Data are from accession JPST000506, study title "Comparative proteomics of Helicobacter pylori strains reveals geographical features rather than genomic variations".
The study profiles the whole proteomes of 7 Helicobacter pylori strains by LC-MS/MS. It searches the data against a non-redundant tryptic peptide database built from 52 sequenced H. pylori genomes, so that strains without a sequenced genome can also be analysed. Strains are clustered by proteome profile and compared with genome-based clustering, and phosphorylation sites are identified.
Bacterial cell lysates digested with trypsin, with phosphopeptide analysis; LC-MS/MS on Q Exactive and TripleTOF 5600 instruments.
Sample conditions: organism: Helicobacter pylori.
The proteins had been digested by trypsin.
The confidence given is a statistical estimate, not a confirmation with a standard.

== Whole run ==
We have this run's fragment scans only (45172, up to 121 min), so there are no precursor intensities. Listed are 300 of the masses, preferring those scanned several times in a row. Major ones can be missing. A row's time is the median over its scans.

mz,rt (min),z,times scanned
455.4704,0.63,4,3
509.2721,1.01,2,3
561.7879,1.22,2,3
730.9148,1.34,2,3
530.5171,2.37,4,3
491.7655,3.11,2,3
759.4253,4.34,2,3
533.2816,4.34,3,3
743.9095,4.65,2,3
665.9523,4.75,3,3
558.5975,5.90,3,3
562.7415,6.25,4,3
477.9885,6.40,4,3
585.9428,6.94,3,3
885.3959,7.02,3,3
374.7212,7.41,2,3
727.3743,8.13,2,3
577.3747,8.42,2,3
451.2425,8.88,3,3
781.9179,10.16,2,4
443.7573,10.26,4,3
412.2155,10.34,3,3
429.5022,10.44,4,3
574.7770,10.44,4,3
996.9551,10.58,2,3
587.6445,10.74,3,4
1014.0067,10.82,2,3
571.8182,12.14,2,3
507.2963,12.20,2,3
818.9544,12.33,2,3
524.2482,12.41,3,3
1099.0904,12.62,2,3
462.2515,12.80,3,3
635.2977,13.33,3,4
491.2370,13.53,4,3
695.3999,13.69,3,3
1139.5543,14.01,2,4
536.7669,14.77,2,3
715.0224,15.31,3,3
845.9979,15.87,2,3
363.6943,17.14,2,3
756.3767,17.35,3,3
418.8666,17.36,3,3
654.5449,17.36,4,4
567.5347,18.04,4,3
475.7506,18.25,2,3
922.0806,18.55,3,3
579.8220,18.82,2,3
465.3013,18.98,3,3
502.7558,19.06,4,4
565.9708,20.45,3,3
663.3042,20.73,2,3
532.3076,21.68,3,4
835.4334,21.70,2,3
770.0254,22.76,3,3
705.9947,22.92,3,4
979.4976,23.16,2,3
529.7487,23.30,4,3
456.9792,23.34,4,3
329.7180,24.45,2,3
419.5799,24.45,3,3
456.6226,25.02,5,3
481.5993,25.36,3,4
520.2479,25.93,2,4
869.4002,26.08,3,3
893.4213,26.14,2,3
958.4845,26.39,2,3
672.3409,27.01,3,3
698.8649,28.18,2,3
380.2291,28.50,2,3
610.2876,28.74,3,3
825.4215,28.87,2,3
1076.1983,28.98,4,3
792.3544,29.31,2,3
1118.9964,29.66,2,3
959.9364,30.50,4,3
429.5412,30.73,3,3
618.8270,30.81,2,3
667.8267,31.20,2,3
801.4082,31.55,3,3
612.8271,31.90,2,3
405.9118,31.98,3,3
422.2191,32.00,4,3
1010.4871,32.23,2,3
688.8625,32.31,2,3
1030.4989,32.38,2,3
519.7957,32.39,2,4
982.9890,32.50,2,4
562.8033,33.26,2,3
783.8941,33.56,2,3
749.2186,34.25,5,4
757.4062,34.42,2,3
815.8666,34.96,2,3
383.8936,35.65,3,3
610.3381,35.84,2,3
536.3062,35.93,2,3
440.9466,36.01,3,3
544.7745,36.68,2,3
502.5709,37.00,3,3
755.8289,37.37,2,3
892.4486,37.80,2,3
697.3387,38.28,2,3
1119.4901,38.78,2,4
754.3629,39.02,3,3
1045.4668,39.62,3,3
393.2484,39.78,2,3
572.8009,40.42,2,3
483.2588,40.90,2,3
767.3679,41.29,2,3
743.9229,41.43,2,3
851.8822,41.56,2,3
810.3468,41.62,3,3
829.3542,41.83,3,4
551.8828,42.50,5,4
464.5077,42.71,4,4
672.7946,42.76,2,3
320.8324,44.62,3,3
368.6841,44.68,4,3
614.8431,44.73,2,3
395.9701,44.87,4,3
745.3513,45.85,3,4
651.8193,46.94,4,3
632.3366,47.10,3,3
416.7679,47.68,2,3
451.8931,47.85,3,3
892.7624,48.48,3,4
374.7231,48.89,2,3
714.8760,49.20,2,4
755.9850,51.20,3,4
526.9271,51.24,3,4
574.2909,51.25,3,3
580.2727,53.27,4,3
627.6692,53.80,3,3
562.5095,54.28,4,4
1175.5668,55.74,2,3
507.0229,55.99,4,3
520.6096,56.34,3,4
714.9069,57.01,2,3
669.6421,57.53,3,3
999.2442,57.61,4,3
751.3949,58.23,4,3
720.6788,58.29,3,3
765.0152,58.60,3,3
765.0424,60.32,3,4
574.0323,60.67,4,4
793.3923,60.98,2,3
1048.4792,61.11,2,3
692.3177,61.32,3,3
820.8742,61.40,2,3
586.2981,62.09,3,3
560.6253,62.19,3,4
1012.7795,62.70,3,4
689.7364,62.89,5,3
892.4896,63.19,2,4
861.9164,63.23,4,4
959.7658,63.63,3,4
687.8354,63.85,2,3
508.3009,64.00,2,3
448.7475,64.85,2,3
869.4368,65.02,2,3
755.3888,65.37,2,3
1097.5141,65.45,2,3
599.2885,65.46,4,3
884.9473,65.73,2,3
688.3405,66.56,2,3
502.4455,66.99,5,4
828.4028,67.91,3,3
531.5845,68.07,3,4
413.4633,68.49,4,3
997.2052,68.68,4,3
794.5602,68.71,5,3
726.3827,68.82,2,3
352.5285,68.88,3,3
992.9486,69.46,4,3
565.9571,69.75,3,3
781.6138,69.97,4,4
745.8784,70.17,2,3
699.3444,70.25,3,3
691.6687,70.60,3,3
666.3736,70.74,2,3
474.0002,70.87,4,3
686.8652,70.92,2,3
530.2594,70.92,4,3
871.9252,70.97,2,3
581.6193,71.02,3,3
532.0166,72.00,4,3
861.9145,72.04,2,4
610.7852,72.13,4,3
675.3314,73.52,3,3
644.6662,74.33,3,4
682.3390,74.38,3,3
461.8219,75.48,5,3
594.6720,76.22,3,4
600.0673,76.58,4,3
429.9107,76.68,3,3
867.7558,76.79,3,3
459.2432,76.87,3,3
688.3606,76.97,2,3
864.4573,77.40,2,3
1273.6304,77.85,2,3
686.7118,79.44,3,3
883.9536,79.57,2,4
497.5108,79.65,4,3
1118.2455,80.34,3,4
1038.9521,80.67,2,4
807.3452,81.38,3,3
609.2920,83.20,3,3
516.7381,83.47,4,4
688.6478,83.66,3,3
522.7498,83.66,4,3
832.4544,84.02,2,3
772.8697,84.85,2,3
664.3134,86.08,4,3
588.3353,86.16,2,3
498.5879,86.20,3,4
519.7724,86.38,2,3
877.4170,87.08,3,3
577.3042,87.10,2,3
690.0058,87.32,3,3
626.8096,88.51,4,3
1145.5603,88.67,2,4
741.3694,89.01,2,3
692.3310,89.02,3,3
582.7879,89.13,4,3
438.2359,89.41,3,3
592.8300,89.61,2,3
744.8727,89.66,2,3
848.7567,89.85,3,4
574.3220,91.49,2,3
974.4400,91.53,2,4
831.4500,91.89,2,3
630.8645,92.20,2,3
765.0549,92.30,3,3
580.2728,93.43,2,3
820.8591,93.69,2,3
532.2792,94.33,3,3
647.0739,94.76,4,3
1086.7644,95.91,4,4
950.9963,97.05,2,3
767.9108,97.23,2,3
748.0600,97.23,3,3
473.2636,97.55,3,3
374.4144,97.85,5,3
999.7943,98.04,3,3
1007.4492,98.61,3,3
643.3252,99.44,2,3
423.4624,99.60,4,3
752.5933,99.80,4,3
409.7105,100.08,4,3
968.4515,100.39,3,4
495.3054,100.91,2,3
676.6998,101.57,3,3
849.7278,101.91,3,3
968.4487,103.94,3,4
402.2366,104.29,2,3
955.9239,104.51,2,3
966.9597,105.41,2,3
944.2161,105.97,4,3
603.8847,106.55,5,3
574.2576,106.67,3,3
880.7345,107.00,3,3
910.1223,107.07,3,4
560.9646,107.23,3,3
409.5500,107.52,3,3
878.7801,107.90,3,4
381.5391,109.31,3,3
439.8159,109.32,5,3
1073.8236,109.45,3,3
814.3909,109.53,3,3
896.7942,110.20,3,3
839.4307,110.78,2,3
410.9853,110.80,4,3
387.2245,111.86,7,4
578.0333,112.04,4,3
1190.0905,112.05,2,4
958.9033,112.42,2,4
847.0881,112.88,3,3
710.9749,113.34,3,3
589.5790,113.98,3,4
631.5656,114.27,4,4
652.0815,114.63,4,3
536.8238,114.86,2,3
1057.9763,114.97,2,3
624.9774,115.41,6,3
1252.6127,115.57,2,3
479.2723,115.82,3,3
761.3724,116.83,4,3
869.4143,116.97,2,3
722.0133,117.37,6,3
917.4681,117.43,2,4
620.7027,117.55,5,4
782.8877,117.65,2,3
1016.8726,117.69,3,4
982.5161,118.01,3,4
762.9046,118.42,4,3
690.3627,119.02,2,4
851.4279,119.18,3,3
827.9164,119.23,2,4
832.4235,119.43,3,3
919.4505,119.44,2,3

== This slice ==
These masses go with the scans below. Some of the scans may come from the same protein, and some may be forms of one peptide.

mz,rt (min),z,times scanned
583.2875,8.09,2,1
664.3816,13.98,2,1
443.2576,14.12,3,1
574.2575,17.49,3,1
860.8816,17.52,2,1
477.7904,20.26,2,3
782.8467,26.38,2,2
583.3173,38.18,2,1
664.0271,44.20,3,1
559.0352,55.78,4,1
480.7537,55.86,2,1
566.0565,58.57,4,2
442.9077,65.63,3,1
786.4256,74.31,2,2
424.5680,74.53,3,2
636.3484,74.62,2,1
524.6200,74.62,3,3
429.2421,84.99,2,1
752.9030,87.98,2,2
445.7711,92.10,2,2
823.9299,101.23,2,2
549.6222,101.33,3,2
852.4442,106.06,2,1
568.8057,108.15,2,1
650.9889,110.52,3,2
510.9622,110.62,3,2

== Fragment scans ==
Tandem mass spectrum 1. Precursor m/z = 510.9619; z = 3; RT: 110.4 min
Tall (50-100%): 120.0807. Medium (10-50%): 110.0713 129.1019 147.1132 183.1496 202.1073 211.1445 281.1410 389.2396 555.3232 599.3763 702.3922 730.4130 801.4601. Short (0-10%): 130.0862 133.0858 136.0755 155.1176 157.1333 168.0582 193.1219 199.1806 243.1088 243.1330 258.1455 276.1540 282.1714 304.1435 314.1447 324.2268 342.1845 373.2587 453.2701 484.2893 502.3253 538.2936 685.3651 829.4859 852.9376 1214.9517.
Peak annotations: y1 +K = 147.1132, y2 +E = 276.1540, y3 +L = 389.2396, y4 +L = 502.3253, y5 +P = 599.3763, y6 +M = 730.4130, y7 +V = 829.4859, b4 = 484.2893, b5 +A = 555.3232, b6 +F = 702.3922, b7 +V = 801.4601, y1-18 = 129.1019, y1-17 = 130.0862, y2-18 = 258.1455, b5-17 = 538.2936, b6-17 = 685.3651, int(PL-28) = 183.1496, int(PL) = 211.1445, int(NQ) = 243.1088, int(LE) = 243.1330, int(NQA) = 314.1447, int(PLL) = 324.2268, int(MPL) = 342.1845, int(PLLE) = 453.2701, immonium F = 120.0807
Ranked matches:
* KLNQAFVMPLLEK [0.99]

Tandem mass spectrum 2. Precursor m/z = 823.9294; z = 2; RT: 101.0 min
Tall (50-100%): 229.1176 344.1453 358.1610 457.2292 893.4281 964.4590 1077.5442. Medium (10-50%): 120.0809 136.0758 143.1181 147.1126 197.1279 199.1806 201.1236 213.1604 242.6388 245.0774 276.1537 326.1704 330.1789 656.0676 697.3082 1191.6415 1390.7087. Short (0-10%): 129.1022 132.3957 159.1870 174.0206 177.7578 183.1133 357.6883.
Peak annotations: y1 +K = 147.1126, y2 +E = 276.1537, y5 +EYE = 697.3082, y7 +PV = 893.4281, y8 +A = 964.4590, y9 +I = 1077.5442, b2 +ID = 229.1176, b3 +E = 358.1610, b4 +V = 457.2292, y1-18 = 129.1022, a2 = 201.1236, int(PV) = 197.1279, int(VL) = 213.1604, int(DE) = 245.0774, int(PVE) = 326.1704, int(DEV) = 344.1453, immonium Y = 136.0758
Ranked matches:
* IDEVLIAPVEYEEK [0.99]

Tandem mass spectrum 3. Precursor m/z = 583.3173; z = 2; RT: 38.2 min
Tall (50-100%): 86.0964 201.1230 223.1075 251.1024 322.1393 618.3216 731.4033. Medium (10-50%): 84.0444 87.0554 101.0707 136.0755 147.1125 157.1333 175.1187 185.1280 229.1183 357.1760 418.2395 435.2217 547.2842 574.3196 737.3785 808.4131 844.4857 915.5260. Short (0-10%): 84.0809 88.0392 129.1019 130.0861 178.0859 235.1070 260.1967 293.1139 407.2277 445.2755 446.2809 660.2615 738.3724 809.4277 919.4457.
Peak annotations: y1 +R = 175.1187, y4 +ATA = 418.2395, y5 +E = 547.2842, y6 +A = 618.3216, y7 +L = 731.4033, y8 +I = 844.4857, y9 +A = 915.5260, b2 +SY = 251.1024, b3 +A = 322.1393, b4 +I = 435.2217, a2 = 223.1075, a4 = 407.2277, int(AI-28) = 157.1333, int(AI) = 185.1280, int(YA) = 235.1070, immonium E-18 = 84.0444, immonium L/I = 86.0964, immonium Y = 136.0755
Ranked matches:
* SYAILAEATAR [0.99]
Probable second peptide in the scan: DIQAYENAIK, charge 2, m/z 582.80; its peaks: y1 = 147.1125, b2 = 229.1183, y2 = 260.1967, b3 = 357.1760, y4 = 445.2755, y5 = 574.3196, y6 = 737.3785, y7 = 808.4131

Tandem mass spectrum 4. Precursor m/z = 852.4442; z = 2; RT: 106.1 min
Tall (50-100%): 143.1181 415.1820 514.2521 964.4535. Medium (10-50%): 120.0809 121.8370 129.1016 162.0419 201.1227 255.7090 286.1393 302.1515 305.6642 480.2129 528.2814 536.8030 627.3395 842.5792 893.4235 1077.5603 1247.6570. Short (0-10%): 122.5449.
Peak annotations: y7 = 893.4235, y8 +A = 964.4535, y9 +I = 1077.5603, b2 +[Carbamidomethyl]-ID = 286.1393, b3 +E = 415.1820, b4 +V = 514.2521, b5 +L = 627.3395, y1-18 = 129.1016, a1 = 143.1181
Ranked matches:
* [Carbamidomethyl]-IDEVLIAPVEYEEK [0.35]

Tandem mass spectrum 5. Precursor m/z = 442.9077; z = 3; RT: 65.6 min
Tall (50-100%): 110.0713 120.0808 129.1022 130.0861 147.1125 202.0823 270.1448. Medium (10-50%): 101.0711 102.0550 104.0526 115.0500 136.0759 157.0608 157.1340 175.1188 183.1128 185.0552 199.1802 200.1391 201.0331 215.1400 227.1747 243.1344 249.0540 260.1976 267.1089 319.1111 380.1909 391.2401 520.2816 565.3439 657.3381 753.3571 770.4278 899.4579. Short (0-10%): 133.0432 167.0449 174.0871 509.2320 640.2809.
Peak annotations: y1 +K = 147.1125, y2 +L = 260.1976, y3 +M = 391.2401, y4 +E = 520.2816, y5 +H = 657.3381, y6 +I = 770.4278, y7 +E = 899.4579, b2 +SN = 202.0823, y1-18 = 129.1022, y1-17 = 130.0861, b2-17 = 185.0552, a2 = 174.0871, int(EIH) = 380.1909, immonium E = 102.0550, immonium M = 104.0526, immonium H = 110.0713
Ranked matches:
* SNILEIHEMLK [0.99]

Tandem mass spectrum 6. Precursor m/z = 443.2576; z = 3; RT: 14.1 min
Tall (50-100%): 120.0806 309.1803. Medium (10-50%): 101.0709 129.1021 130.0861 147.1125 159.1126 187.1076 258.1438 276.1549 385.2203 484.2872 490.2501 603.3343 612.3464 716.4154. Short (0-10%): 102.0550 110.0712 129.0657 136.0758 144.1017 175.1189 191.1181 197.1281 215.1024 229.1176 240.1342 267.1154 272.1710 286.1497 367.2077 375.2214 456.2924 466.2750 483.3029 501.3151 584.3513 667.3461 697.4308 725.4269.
Peak annotations: y1 +K = 147.1125, y2 +E = 276.1549, y3 +V = 375.2214, y4 +D = 490.2501, y5 +L = 603.3343, y6 +I = 716.4154, b2 +ER = 286.1497, b3 +V = 385.2203, b4 +V = 484.2872, b5 +Q = 612.3464, b6 +I = 725.4269, y1-18 = 129.1021, y1-17 = 130.0861, y2-18 = 258.1438, b3-18 = 367.2077, b4-18 = 466.2750, a1 = 102.0550, a4 = 456.2924, a5 = 584.3513, a6 = 697.4308, int(RVVQ) = 483.3029, immonium Q = 101.0709
Ranked matches:
* ERVVQILDVEK [0.99]

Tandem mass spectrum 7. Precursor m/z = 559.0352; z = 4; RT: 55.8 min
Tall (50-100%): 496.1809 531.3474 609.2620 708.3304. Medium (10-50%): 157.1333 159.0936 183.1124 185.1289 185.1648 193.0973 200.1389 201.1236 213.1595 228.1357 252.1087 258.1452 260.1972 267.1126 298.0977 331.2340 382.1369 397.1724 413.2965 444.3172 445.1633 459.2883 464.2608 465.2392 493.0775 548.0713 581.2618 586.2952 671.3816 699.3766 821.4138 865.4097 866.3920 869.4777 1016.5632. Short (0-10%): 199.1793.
Peak annotations: y2 +LK = 260.1972, y3 +A = 331.2340, y4 +I = 444.3172, y5 +S = 531.3474, y8 +SNH = 869.4777, y9 +F = 1016.5632, b3 +DEH = 382.1369, b4 +N = 496.1809, b5 +L = 609.2620, b6 +V = 708.3304, b7 +I = 821.4138, int(IA-28) = 157.1333, int(SI-18) = 183.1124, int(IA) = 185.1289, int(LV-28) = 185.1648, int(NL-28) = 200.1389, int(SI) = 201.1236, int(LV) = 213.1595, int(NL) = 228.1357, int(HN) = 252.1087, int(C[Carbamidomethyl]H) = 298.0977, int(C[Carbamidomethyl]HF) = 445.1633, int(HNLV) = 464.2608
Ranked matches:
* DEHNLVIVC[Carbamidomethyl]HFSNHSIALK [0.99]

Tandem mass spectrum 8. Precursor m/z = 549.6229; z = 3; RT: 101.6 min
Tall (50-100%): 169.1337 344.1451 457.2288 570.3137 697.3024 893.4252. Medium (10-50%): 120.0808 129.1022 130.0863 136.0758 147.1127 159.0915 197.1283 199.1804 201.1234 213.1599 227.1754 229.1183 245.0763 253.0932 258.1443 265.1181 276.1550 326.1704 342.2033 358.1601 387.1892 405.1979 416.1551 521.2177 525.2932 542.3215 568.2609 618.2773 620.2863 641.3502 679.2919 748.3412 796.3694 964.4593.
Same neutral mass as scan 2, at another charge. Shared peaks include scan 2's b2, b3, b4, y1, y2, y5, y7 and y8.
Peak annotations: y1 +K = 147.1127, y2 +E = 276.1550, y3 +E = 405.1979, y4 +Y = 568.2609, y5 +E = 697.3024, y6 +V = 796.3694, y7 +P = 893.4252, y8 +A = 964.4593, b2 +ID = 229.1183, b3 +E = 358.1601, b4 +V = 457.2288, b5 +L = 570.3137, y1-18 = 129.1022, y1-17 = 130.0863, y2-18 = 258.1443, y3-18 = 387.1892, y5-18 = 679.2919, a2 = 201.1234, a5 = 542.3215, int(PV-28) = 169.1337, int(PV) = 197.1283, int(LI-28) = 199.1804, int(VL) = 213.1599, int(LI) = 227.1754, int(DE) = 245.0763, int(PVE) = 326.1704, int(EVL) = 342.2033, int(DEV) = 344.1451, int(PVEYE) = 618.2773, immonium Y = 136.0758
Ranked matches:
* IDEVLIAPVEYEEK [0.99]

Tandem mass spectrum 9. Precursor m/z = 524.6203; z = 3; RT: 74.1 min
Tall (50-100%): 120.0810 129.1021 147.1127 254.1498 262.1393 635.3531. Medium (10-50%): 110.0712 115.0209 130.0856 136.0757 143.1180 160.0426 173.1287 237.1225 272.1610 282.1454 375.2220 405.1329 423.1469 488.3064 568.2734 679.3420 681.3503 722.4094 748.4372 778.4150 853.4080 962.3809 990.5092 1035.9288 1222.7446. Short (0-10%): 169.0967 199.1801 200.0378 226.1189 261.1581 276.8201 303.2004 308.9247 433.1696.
Peak annotations: y1 +K = 147.1127, y3 +GV = 303.2004, y6 +FND = 679.3420, y7 +V = 778.4150, b5 = 568.2734, b6 +I = 681.3503, y1-18 = 129.1021, y1-17 = 130.0856, immonium F = 120.0810
Ranked matches:
* VPQNEIIVFNDGVK [0.90]

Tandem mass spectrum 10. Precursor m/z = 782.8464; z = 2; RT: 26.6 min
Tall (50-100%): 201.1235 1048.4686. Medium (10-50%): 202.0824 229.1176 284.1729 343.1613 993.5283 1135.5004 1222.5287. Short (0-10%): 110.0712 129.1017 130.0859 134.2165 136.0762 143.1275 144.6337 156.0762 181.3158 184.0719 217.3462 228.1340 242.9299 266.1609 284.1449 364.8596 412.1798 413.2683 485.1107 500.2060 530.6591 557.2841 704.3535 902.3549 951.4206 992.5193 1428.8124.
Peak annotations: y2 +HK = 284.1729, y4 +SW = 557.2841, y5 +F = 704.3535, y7 +SC[Carbamidomethyl] = 951.4206, y8 +P = 1048.4686, y9 +S = 1135.5004, y10 +S = 1222.5287, b2 +DL = 229.1176, b3 +N = 343.1613, y1-18 = 129.1017, y1-17 = 130.0859, y2-18 = 266.1609, b4-18 = 412.1798, a2 = 201.1235, int(NS-18) = 184.0719, int(NS) = 202.0824, int(LN) = 228.1340, immonium H = 110.0712
Ranked matches:
* DLNSSPSC[Carbamidomethyl]FSWHK [0.99]

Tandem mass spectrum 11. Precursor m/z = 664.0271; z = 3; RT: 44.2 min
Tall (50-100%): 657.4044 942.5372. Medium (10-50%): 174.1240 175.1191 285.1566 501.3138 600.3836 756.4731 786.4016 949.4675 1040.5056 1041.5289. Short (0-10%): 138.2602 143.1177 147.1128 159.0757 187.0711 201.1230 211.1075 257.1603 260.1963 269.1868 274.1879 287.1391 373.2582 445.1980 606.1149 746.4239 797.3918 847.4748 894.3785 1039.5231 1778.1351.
Peak annotations: y1 +R = 175.1191, y2 +V = 274.1879, y3 +V = 373.2582, y4 +Q = 501.3138, y5 +V = 600.3836, y6 +G = 657.4044, y7 +V = 756.4731, y9 +GE = 942.5372, b7 = 786.4016, b8 +Y = 949.4675, y2-17 = 257.1603, int(SA) = 159.0757, int(GE) = 187.0711, int(GVQ) = 285.1566
Ranked matches:
* KIEESAQYVGEVGVQVVR [0.99]

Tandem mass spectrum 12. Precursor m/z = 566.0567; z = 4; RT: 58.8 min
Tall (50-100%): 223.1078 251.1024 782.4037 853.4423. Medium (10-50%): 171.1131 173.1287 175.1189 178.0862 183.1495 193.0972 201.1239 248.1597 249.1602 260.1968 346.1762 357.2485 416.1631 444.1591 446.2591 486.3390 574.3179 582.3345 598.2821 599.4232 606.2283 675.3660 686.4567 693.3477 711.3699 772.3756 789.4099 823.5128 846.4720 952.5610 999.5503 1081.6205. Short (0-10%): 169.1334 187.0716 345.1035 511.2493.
Peak annotations: y1 +R = 175.1189, y4 +VLV = 486.3390, y5 +I = 599.4232, y6 +S = 686.4567, y7 +H = 823.5128, y8 +E = 952.5610, b2 +IS = 201.1239, b5 +YIP = 574.3179, b3-18 = 346.1762, a2 = 173.1287
Ranked matches:
* ISYIPGEGHNLQEHSIVLVR [0.90]

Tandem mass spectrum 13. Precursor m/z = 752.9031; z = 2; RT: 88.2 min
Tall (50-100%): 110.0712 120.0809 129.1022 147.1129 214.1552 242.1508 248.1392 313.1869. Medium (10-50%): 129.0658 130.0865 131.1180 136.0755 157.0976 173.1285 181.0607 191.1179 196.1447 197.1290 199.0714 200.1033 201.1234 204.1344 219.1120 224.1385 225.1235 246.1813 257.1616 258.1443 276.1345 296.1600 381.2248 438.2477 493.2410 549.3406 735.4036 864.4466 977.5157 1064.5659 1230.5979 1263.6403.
Peak annotations: y1 +K = 147.1129, y2 +V = 246.1813, y5 +GFV = 549.3406, y7 +AD = 735.4036, y8 +E = 864.4466, y10 +SL = 1064.5659, b2 +QL = 242.1508, b3 +A = 313.1869, y1-18 = 129.1022, y1-17 = 130.0865, b2-18 = 224.1385, b2-17 = 225.1235, b3-17 = 296.1600, a2 = 214.1552, int(SL-28) = 173.1285, int(AQ) = 200.1033, int(SL) = 201.1234, immonium F = 120.0809
Ranked matches:
* QLAQSLEADGFVVK [0.99]

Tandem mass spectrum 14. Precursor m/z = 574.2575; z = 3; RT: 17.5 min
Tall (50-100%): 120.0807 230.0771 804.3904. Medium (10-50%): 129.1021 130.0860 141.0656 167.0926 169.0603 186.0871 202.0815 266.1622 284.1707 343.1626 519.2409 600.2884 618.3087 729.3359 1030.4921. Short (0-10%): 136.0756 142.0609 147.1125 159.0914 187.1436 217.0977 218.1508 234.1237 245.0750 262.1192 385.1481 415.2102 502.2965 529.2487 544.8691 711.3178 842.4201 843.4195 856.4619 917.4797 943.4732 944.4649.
Peak annotations: y1 +K = 147.1125, y2 +H = 284.1707, y3 +M = 415.2102, y5 +NA = 600.2884, y6 +E = 729.3359, y7 +L = 842.4201, y8 +T = 943.4732, y9 +S = 1030.4921, b2 +AN = 186.0871, y1-18 = 129.1021, y1-17 = 130.0860, y2-18 = 266.1622, y6-18 = 711.3178, b2-17 = 169.0603, immonium F = 120.0807, y7 isotope = 843.4195
Ranked matches:
* ANFNDESTLENAMHK [0.99]

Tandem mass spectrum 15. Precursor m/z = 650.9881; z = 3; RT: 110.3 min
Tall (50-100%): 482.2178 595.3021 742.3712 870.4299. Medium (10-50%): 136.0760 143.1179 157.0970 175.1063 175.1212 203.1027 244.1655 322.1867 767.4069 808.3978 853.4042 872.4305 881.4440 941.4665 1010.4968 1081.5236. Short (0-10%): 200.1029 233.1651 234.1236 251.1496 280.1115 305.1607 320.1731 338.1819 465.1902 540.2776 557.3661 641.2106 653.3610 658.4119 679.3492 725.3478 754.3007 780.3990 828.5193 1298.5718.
Peak annotations: y1 +R = 175.1212, y2 +F = 322.1867, y3 +C[Carbamidomethyl] = 482.2178, y4 +L = 595.3021, y5 +F = 742.3712, y6 +Q = 870.4299, y7 +A = 941.4665, b2 +TT = 203.1027, b5 +SLH = 540.2776, b6 +L = 653.3610, b7 +N = 767.4069, b8 +N = 881.4440, b9 +E = 1010.4968, b10 +A = 1081.5236, y2-17 = 305.1607, y3-17 = 465.1902, y5-17 = 725.3478, y6-17 = 853.4042, a2 = 175.1063, int(AQ) = 200.1029, int(LH) = 251.1496, int(SLH-18) = 320.1731, int(SLH) = 338.1819
Ranked matches:
* TTSLHLNNEAQFLC[Carbamidomethyl]FR [0.99]

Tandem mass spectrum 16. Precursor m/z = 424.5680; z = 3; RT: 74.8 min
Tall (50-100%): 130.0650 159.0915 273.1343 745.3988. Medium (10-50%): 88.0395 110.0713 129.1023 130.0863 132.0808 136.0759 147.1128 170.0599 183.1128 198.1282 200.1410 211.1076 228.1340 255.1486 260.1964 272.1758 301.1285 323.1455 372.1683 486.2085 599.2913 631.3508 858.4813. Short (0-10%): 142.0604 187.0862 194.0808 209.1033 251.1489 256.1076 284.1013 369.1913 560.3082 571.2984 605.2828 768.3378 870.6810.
Peak annotations: y1 +K = 147.1128, y2 +L = 260.1964, y5 +AHY = 631.3508, y6 +N = 745.3988, y7 +L = 858.4813, b2 +LN = 228.1340, y1-18 = 129.1023, y1-17 = 130.0863, b2-17 = 211.1076, a2 = 200.1410, int(AH) = 209.1033, int(NW-28) = 273.1343, int(NW) = 301.1285, int(NAH) = 323.1455, int(AHY) = 372.1683, int(NAHY) = 486.2085, immonium H = 110.0713, immonium Y = 136.0759, immonium W = 159.0915
Ranked matches:
* LNWLNAHYLK [0.50]
* LNWINAHYLK [0.50]

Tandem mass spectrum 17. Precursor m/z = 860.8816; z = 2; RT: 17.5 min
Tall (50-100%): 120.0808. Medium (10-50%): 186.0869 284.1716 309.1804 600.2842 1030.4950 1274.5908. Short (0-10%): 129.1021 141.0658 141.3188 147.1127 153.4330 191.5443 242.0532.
The same neutral mass as scan 14, in a different charge state and at about the same time. Recurring here: scan 14's b2, y1, y2 and y9.
Peak annotations: y1 +K = 147.1127, y2 +H = 284.1716, y9 = 1030.4950, b2 +AN = 186.0869, y1-18 = 129.1021, immonium F = 120.0808
Ranked matches:
* ANFNDESTLENAMHK [0.90]

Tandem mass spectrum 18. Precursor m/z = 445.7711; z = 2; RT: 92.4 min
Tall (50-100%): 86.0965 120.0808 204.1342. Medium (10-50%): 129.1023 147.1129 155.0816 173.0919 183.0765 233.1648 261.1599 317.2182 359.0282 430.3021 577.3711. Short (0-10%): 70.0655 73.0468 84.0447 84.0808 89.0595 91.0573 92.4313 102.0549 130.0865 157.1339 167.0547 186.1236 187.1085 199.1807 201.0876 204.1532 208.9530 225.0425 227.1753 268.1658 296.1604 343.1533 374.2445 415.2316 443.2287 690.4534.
Peak annotations: y1 +K = 147.1129, y2 +G = 204.1342, y3 +L = 317.2182, y4 +I = 430.3021, y5 +F = 577.3711, y6 +L = 690.4534, b2 +EA = 201.0876, y1-18 = 129.1023, y1-17 = 130.0865, y2-18 = 186.1236, y2-17 = 187.1085, b2-18 = 183.0765, b3-18 = 296.1604, b4-18 = 443.2287, a1 = 102.0549, a2 = 173.0919, int(IL-28) = 199.1807, int(IL) = 227.1753, int(LF-28) = 233.1648, int(LF) = 261.1599, int(LFI) = 374.2445, immonium E-18 = 84.0447, immonium K-17 = 84.0808, immonium L/I = 86.0965, immonium F = 120.0808
Ranked matches:
* EALFILGK [0.99]

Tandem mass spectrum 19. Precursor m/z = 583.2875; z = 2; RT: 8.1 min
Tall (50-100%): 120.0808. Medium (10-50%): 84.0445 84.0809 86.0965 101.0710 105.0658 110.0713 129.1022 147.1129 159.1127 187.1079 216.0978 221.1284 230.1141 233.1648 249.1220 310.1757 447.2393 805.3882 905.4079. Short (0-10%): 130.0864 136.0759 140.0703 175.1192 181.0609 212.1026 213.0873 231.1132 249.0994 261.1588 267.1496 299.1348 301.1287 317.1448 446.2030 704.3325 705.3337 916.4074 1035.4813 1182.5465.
Peak annotations: y1 +R = 175.1192, y5 = 705.3337, y7 +AE = 905.4079, b2 +FI = 261.1588, a2 = 233.1648, immonium E-18 = 84.0445, immonium L/I = 86.0965, immonium Q = 101.0710, immonium F = 120.0808
Ranked matches:
* FIAELEQC[Carbamidomethyl]R [0.20]
* TTMQKEHYK [0.10]

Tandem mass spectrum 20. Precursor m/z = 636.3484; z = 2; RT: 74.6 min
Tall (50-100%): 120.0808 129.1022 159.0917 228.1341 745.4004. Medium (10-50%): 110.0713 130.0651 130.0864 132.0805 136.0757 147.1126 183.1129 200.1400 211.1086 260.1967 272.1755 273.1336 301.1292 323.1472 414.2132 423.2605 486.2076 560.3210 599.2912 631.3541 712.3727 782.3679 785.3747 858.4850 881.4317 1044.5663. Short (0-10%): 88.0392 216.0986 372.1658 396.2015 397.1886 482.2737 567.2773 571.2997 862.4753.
Peak annotations: y1 +K = 147.1126, y2 +L = 260.1967, y3 +Y = 423.2605, y4 +H = 560.3210, y5 +A = 631.3541, y6 +N = 745.4004, y7 +L = 858.4850, y8 +W = 1044.5663, b2 +LN = 228.1341, b3 +W = 414.2132, b6 +LNA = 712.3727, y1-18 = 129.1022, y1-17 = 130.0864, y9-17^2 = 571.2997, b2-17 = 211.1086, b3-18 = 396.2015, b3-17 = 397.1886, a2 = 200.1400, int(NW-28) = 273.1336, int(NW) = 301.1292, int(NAH) = 323.1472, int(AHY) = 372.1658, int(NAHY) = 486.2076, immonium H = 110.0713, immonium Y = 136.0757, immonium W = 159.0917
Ranked matches:
* LNWLNAHYLK [0.50]
* LNWINAHYLK [0.50]

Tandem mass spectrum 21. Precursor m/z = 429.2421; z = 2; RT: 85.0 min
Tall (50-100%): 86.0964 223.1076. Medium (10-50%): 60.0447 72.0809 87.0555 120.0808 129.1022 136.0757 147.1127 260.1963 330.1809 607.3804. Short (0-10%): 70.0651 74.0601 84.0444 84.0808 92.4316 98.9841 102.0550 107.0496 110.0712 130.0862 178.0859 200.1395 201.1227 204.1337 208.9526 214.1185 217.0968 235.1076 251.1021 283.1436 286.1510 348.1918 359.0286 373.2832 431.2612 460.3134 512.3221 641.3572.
Peak annotations: y1 +K = 147.1127, y2 +L = 260.1963, y3 +L = 373.2832, y4 +S = 460.3134, y5 +F = 607.3804, b2 +SY = 251.1021, y1-18 = 129.1022, y1-17 = 130.0862, a1 = 60.0447, a2 = 223.1076, int(SL) = 201.1227, int(FS-18) = 217.0968, int(FS) = 235.1076, int(FSL-18) = 330.1809, int(FSL) = 348.1918, immonium K-17 = 84.0808, immonium L/I = 86.0964, immonium F = 120.0808, immonium Y = 136.0757
Ranked matches:
* SYFSLLK [0.85]

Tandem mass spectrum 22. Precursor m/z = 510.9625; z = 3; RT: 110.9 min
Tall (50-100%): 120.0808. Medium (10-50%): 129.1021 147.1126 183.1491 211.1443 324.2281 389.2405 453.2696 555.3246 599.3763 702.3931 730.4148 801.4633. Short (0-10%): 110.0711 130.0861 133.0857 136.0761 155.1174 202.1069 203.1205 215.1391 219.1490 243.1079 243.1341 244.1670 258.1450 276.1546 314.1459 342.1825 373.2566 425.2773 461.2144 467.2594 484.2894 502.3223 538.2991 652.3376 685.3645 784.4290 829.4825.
Same precursor as scan 1. Shared peaks include that scan's b7, y1, y2, y3, y4, y5, y6 and y7.
Peak annotations: y1 +K = 147.1126, y2 +E = 276.1546, y3 +L = 389.2405, y4 +L = 502.3223, y5 +P = 599.3763, y6 +M = 730.4148, y7 +V = 829.4825, b4 = 484.2894, b5 +A = 555.3246, b6 +F = 702.3931, b7 +V = 801.4633, y1-18 = 129.1021, y1-17 = 130.0861, y2-18 = 258.1450, b4-17 = 467.2594, b5-17 = 538.2991, b6-17 = 685.3645, b7-17 = 784.4290, int(PL-28) = 183.1491, int(PL) = 211.1443, int(LE-28) = 215.1391, int(NQ) = 243.1079, int(LE) = 243.1341, int(NQA) = 314.1459, int(PLL) = 324.2281, int(MPL) = 342.1825, int(PLLE) = 453.2696, int(NQAF) = 461.2144, immonium F = 120.0808
Ranked matches:
* KLNQAFVMPLLEK [0.99]

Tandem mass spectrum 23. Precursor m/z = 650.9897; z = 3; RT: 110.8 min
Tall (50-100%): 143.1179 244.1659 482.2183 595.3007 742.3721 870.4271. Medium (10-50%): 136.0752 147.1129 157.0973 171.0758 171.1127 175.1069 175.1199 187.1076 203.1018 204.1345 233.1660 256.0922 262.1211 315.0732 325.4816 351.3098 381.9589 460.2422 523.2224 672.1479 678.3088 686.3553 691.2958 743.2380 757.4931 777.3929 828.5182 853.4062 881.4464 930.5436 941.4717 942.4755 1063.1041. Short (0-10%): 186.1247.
The same precursor as scan 15. The peaks in common include scan 15's b2, b8, y1, y3, y4, y5, y6 and y7.
Peak annotations: y1 +R = 175.1199, y3 +C[Carbamidomethyl]F = 482.2183, y4 +L = 595.3007, y5 +F = 742.3721, y6 +Q = 870.4271, y7 +A = 941.4717, b2 +TT = 203.1018, b8 = 881.4464, y6-17 = 853.4062, a2 = 175.1069
Ranked matches:
* TTSLHLNNEAQFLC[Carbamidomethyl]FR [0.99]

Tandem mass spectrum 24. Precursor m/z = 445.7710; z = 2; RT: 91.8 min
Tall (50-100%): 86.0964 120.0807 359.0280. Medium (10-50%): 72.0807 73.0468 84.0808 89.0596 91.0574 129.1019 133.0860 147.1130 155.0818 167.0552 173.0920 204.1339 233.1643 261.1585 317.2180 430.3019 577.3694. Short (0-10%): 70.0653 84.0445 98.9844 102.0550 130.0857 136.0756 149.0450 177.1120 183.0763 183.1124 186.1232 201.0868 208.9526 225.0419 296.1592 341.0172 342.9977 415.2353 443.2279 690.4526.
The same precursor as scan 18. Recurring here: that scan's b2, y1, y2, y3, y4, y5 and y6.
Peak annotations: y1 +K = 147.1130, y2 +G = 204.1339, y3 +L = 317.2180, y4 +I = 430.3019, y5 +F = 577.3694, y6 +L = 690.4526, b2 +EA = 201.0868, y1-18 = 129.1019, y1-17 = 130.0857, y2-18 = 186.1232, b2-18 = 183.0763, b3-18 = 296.1592, b4-18 = 443.2279, a1 = 102.0550, a2 = 173.0920, int(LF-28) = 233.1643, int(LF) = 261.1585, immonium E-18 = 84.0445, immonium K-17 = 84.0808, immonium L/I = 86.0964, immonium F = 120.0807
Ranked matches:
* EALFILGK [0.99]

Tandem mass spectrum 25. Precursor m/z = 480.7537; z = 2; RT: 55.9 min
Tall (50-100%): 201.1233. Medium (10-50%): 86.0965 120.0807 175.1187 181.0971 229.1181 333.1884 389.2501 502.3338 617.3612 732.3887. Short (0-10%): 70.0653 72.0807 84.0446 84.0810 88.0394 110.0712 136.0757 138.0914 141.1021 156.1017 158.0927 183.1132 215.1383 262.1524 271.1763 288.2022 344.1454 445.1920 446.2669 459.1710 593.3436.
Peak annotations: y1 +R = 175.1187, y2 +L = 288.2022, y3 +T = 389.2501, y4 +L = 502.3338, y5 +D = 617.3612, y6 +D = 732.3887, b2 +DL = 229.1181, b3 +D = 344.1454, b4 +D = 459.1710, y1-17 = 158.0927, y2-17 = 271.1763, a1 = 88.0394, a2 = 201.1233, int(LT) = 215.1383, int(DDLT) = 445.1920, immonium L/I = 86.0965
Ranked matches:
* DLDDLTLR [0.99]

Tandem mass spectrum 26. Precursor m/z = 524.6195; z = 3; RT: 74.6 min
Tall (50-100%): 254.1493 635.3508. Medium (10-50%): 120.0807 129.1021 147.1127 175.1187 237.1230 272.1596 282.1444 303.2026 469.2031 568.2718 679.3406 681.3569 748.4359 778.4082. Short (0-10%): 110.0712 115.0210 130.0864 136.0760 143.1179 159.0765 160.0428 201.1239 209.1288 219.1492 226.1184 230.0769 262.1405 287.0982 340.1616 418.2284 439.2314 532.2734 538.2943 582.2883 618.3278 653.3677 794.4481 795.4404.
The same precursor as scan 9. The peaks in common include scan 9's b5, b6, y1, y3, y6 and y7.
Peak annotations: y1 +K = 147.1127, y3 +GV = 303.2026, y4 +D = 418.2284, y5 +N = 532.2734, y6 +F = 679.3406, y7 +V = 778.4082, b4 = 439.2314, b5 +E = 568.2718, b6 +I = 681.3569, b7 +I = 794.4481, y1-18 = 129.1021, y1-17 = 130.0864, int(NDG) = 287.0982, int(PQN) = 340.1616, int(PQNE) = 469.2031, int(PQNEI) = 582.2883, immonium F = 120.0807
Ranked matches:
* VPQNEIIVFNDGVK [0.99]

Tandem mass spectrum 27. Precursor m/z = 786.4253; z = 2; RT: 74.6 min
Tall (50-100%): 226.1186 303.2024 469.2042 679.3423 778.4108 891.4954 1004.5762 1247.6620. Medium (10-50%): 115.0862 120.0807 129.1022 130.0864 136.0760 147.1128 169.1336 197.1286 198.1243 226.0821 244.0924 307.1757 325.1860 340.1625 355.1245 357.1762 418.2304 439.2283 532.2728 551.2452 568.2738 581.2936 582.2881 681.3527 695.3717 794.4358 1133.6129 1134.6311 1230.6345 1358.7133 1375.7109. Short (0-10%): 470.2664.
Same neutral mass as scan 26, at another charge and at about the same time. Recurring here: scan 26's b6, b7, y1, y3, y4, y5, y6 and y7.
Peak annotations: y1 +K = 147.1128, y3 +GV = 303.2024, y4 +D = 418.2304, y5 +N = 532.2728, y6 +F = 679.3423, y7 +V = 778.4108, y8 +I = 891.4954, y9 +I = 1004.5762, y10 +E = 1133.6129, y11 +N = 1247.6620, y12 +Q = 1375.7109, b2 +VP = 197.1286, b3 +Q = 325.1860, b4 +N = 439.2283, b5 +E = 568.2738, b6 +I = 681.3527, b7 +I = 794.4358, y1-18 = 129.1022, y1-17 = 130.0864, y11-17 = 1230.6345, y12-17 = 1358.7133, b3-18 = 307.1757, b5-17 = 551.2452, a2 = 169.1336, int(PQ-28) = 198.1243, int(NE-18) = 226.0821, int(PQ) = 226.1186, int(NE) = 244.0924, int(PQN) = 340.1625, int(NEI) = 357.1762, int(PQNE) = 469.2042, int(PQNEI) = 582.2881, int(PQNEII) = 695.3717, immonium F = 120.0807
Ranked matches:
* VPQNEIIVFNDGVK [0.99]

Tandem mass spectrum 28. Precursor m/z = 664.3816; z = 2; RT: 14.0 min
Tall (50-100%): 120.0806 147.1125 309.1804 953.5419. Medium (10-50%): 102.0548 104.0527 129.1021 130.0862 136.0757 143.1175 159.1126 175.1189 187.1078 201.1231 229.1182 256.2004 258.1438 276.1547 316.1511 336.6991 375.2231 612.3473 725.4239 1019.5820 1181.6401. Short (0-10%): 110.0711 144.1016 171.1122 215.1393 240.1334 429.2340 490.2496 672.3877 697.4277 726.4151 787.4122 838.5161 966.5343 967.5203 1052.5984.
Same neutral mass as scan 6, in a different charge state and at about the same time. The peaks in common include that scan's b5, b6, y1, y2, y3 and y4.
Peak annotations: y1 +K = 147.1125, y2 +E = 276.1547, y3 +V = 375.2231, y4 +D = 490.2496, b5 = 612.3473, b6 +I = 725.4239, b7 +L = 838.5161, b8 +D = 953.5419, b9 +V = 1052.5984, b10 +E = 1181.6401, y1-18 = 129.1021, y1-17 = 130.0862, y2-18 = 258.1438, a1 = 102.0548
Ranked matches:
* ERVVQILDVEK [0.95]

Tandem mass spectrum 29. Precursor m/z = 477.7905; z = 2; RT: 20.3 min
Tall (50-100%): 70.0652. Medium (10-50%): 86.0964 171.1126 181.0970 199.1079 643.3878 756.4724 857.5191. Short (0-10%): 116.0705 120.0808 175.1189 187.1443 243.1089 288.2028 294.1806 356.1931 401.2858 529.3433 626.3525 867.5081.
Peak annotations: y1 +R = 175.1189, y2 +I = 288.2028, y3 +L = 401.2858, y4 +Q = 529.3433, y5 +N = 643.3878, y6 +I = 756.4724, y7 +T = 857.5191, b2 +PT = 199.1079, b2-18 = 181.0970, b3-18 = 294.1806, a2 = 171.1126, int(NQ) = 243.1089, int(INQ) = 356.1931, immonium P = 70.0652, immonium L/I = 86.0964
Ranked matches:
* PTINQLIR [0.99]

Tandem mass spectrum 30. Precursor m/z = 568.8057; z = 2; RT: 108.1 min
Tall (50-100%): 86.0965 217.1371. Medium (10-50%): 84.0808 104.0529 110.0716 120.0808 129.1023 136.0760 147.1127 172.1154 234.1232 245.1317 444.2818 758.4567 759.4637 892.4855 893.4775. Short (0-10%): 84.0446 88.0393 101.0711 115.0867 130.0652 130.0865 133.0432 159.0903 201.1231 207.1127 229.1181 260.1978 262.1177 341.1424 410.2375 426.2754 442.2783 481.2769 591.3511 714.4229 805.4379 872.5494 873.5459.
Peak annotations: y1 +K = 147.1127, y2 +L = 260.1978, y4 +PS = 444.2818, y5 +F = 591.3511, y7 +DV = 805.4379, y8 +S = 892.4855, b2 +MI = 245.1317, y1-18 = 129.1023, y1-17 = 130.0865, y4-18 = 426.2754, a2 = 217.1371, int(IS) = 201.1231, immonium K-17 = 84.0808, immonium L/I = 86.0965, immonium D = 88.0393, immonium M = 104.0529, immonium F = 120.0808
Ranked matches:
* MISDVFPSLK [0.99]

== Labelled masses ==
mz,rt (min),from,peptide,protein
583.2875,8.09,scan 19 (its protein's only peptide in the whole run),FIAELEQC[Carbamidomethyl]R (only a guess),"Type I restriction endonuclease (A0AB36S1H1), if the peptide is right (rests on one peptide)"
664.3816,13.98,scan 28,ERVVQILDVEK,cheV2
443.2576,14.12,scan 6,ERVVQILDVEK,cheV2
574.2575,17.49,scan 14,ANFNDESTLENAMHK,a variant or close relative of gltX1
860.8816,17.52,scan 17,ANFNDESTLENAMHK,a variant or close relative of gltX1
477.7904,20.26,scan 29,PTINQLIR,rpsL
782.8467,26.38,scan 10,DLNSSPSC[Carbamidomethyl]FSWHK,gltX1
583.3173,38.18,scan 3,SYAILAEATAR,rny
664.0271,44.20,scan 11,KIEESAQYVGEVGVQVVR,rny
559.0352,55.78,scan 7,DEHNLVIVC[Carbamidomethyl]HFSNHSIALK,a variant or close relative of cheV2
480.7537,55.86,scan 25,DLDDLTLR,cheV2
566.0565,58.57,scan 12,ISYIPGEGHNLQEHSIVLVR,rpsL
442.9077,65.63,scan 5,SNILEIHEMLK,cheV2
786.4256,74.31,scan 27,VPQNEIIVFNDGVK,a variant or close relative of gltX1
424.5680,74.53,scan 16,LNWLNAHYLK (I or L uncertain),gltX1
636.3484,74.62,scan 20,LNWLNAHYLK (I or L uncertain),gltX1
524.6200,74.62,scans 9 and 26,VPQNEIIVFNDGVK,a variant or close relative of gltX1
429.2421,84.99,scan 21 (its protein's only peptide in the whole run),SYFSLLK,Glycolate oxidase iron-sulfur subunit (A0A438PU46) (rests on one peptide)
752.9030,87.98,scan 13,QLAQSLEADGFVVK,cheV2
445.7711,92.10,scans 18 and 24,EALFILGK,gltX1
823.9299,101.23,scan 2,IDEVLIAPVEYEEK,gltX1
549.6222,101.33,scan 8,IDEVLIAPVEYEEK,gltX1
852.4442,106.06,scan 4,[Carbamidomethyl]-IDEVLIAPVEYEEK (only a guess),"gltX1, if the peptide is right"
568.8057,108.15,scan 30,MISDVFPSLK,cheV2
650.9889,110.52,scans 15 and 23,TTSLHLNNEAQFLC[Carbamidomethyl]FR,cheV2
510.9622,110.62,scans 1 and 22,KLNQAFVMPLLEK,a variant or close relative of gltX1

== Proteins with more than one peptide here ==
- Scans 1, 2, 8, 9, 10, 14, 16, 17, 18, 20, 22, 24, 26 and 27: 7 peptides of Glutamate--tRNA ligase 1 (gltX1, P96551) or of its close relatives. Scan 4 may belong here too.
- Scans 3 and 11: 2 peptides of Ribonuclease Y (rny, O25455). These scans cover residues 196-206 and 500-517 of its 529 residues.
- Scans 5, 6, 7, 13, 15, 23, 25, 28 and 30: 7 peptides of Chemotaxis protein CheV2 (cheV2, O25337) or of its close relatives.
- Scans 12 and 29: 2 peptides of Small ribosomal subunit protein uS12 (rpsL, P0A0X4). These scans cover residues 2-9 and 64-83 of its 135 residues.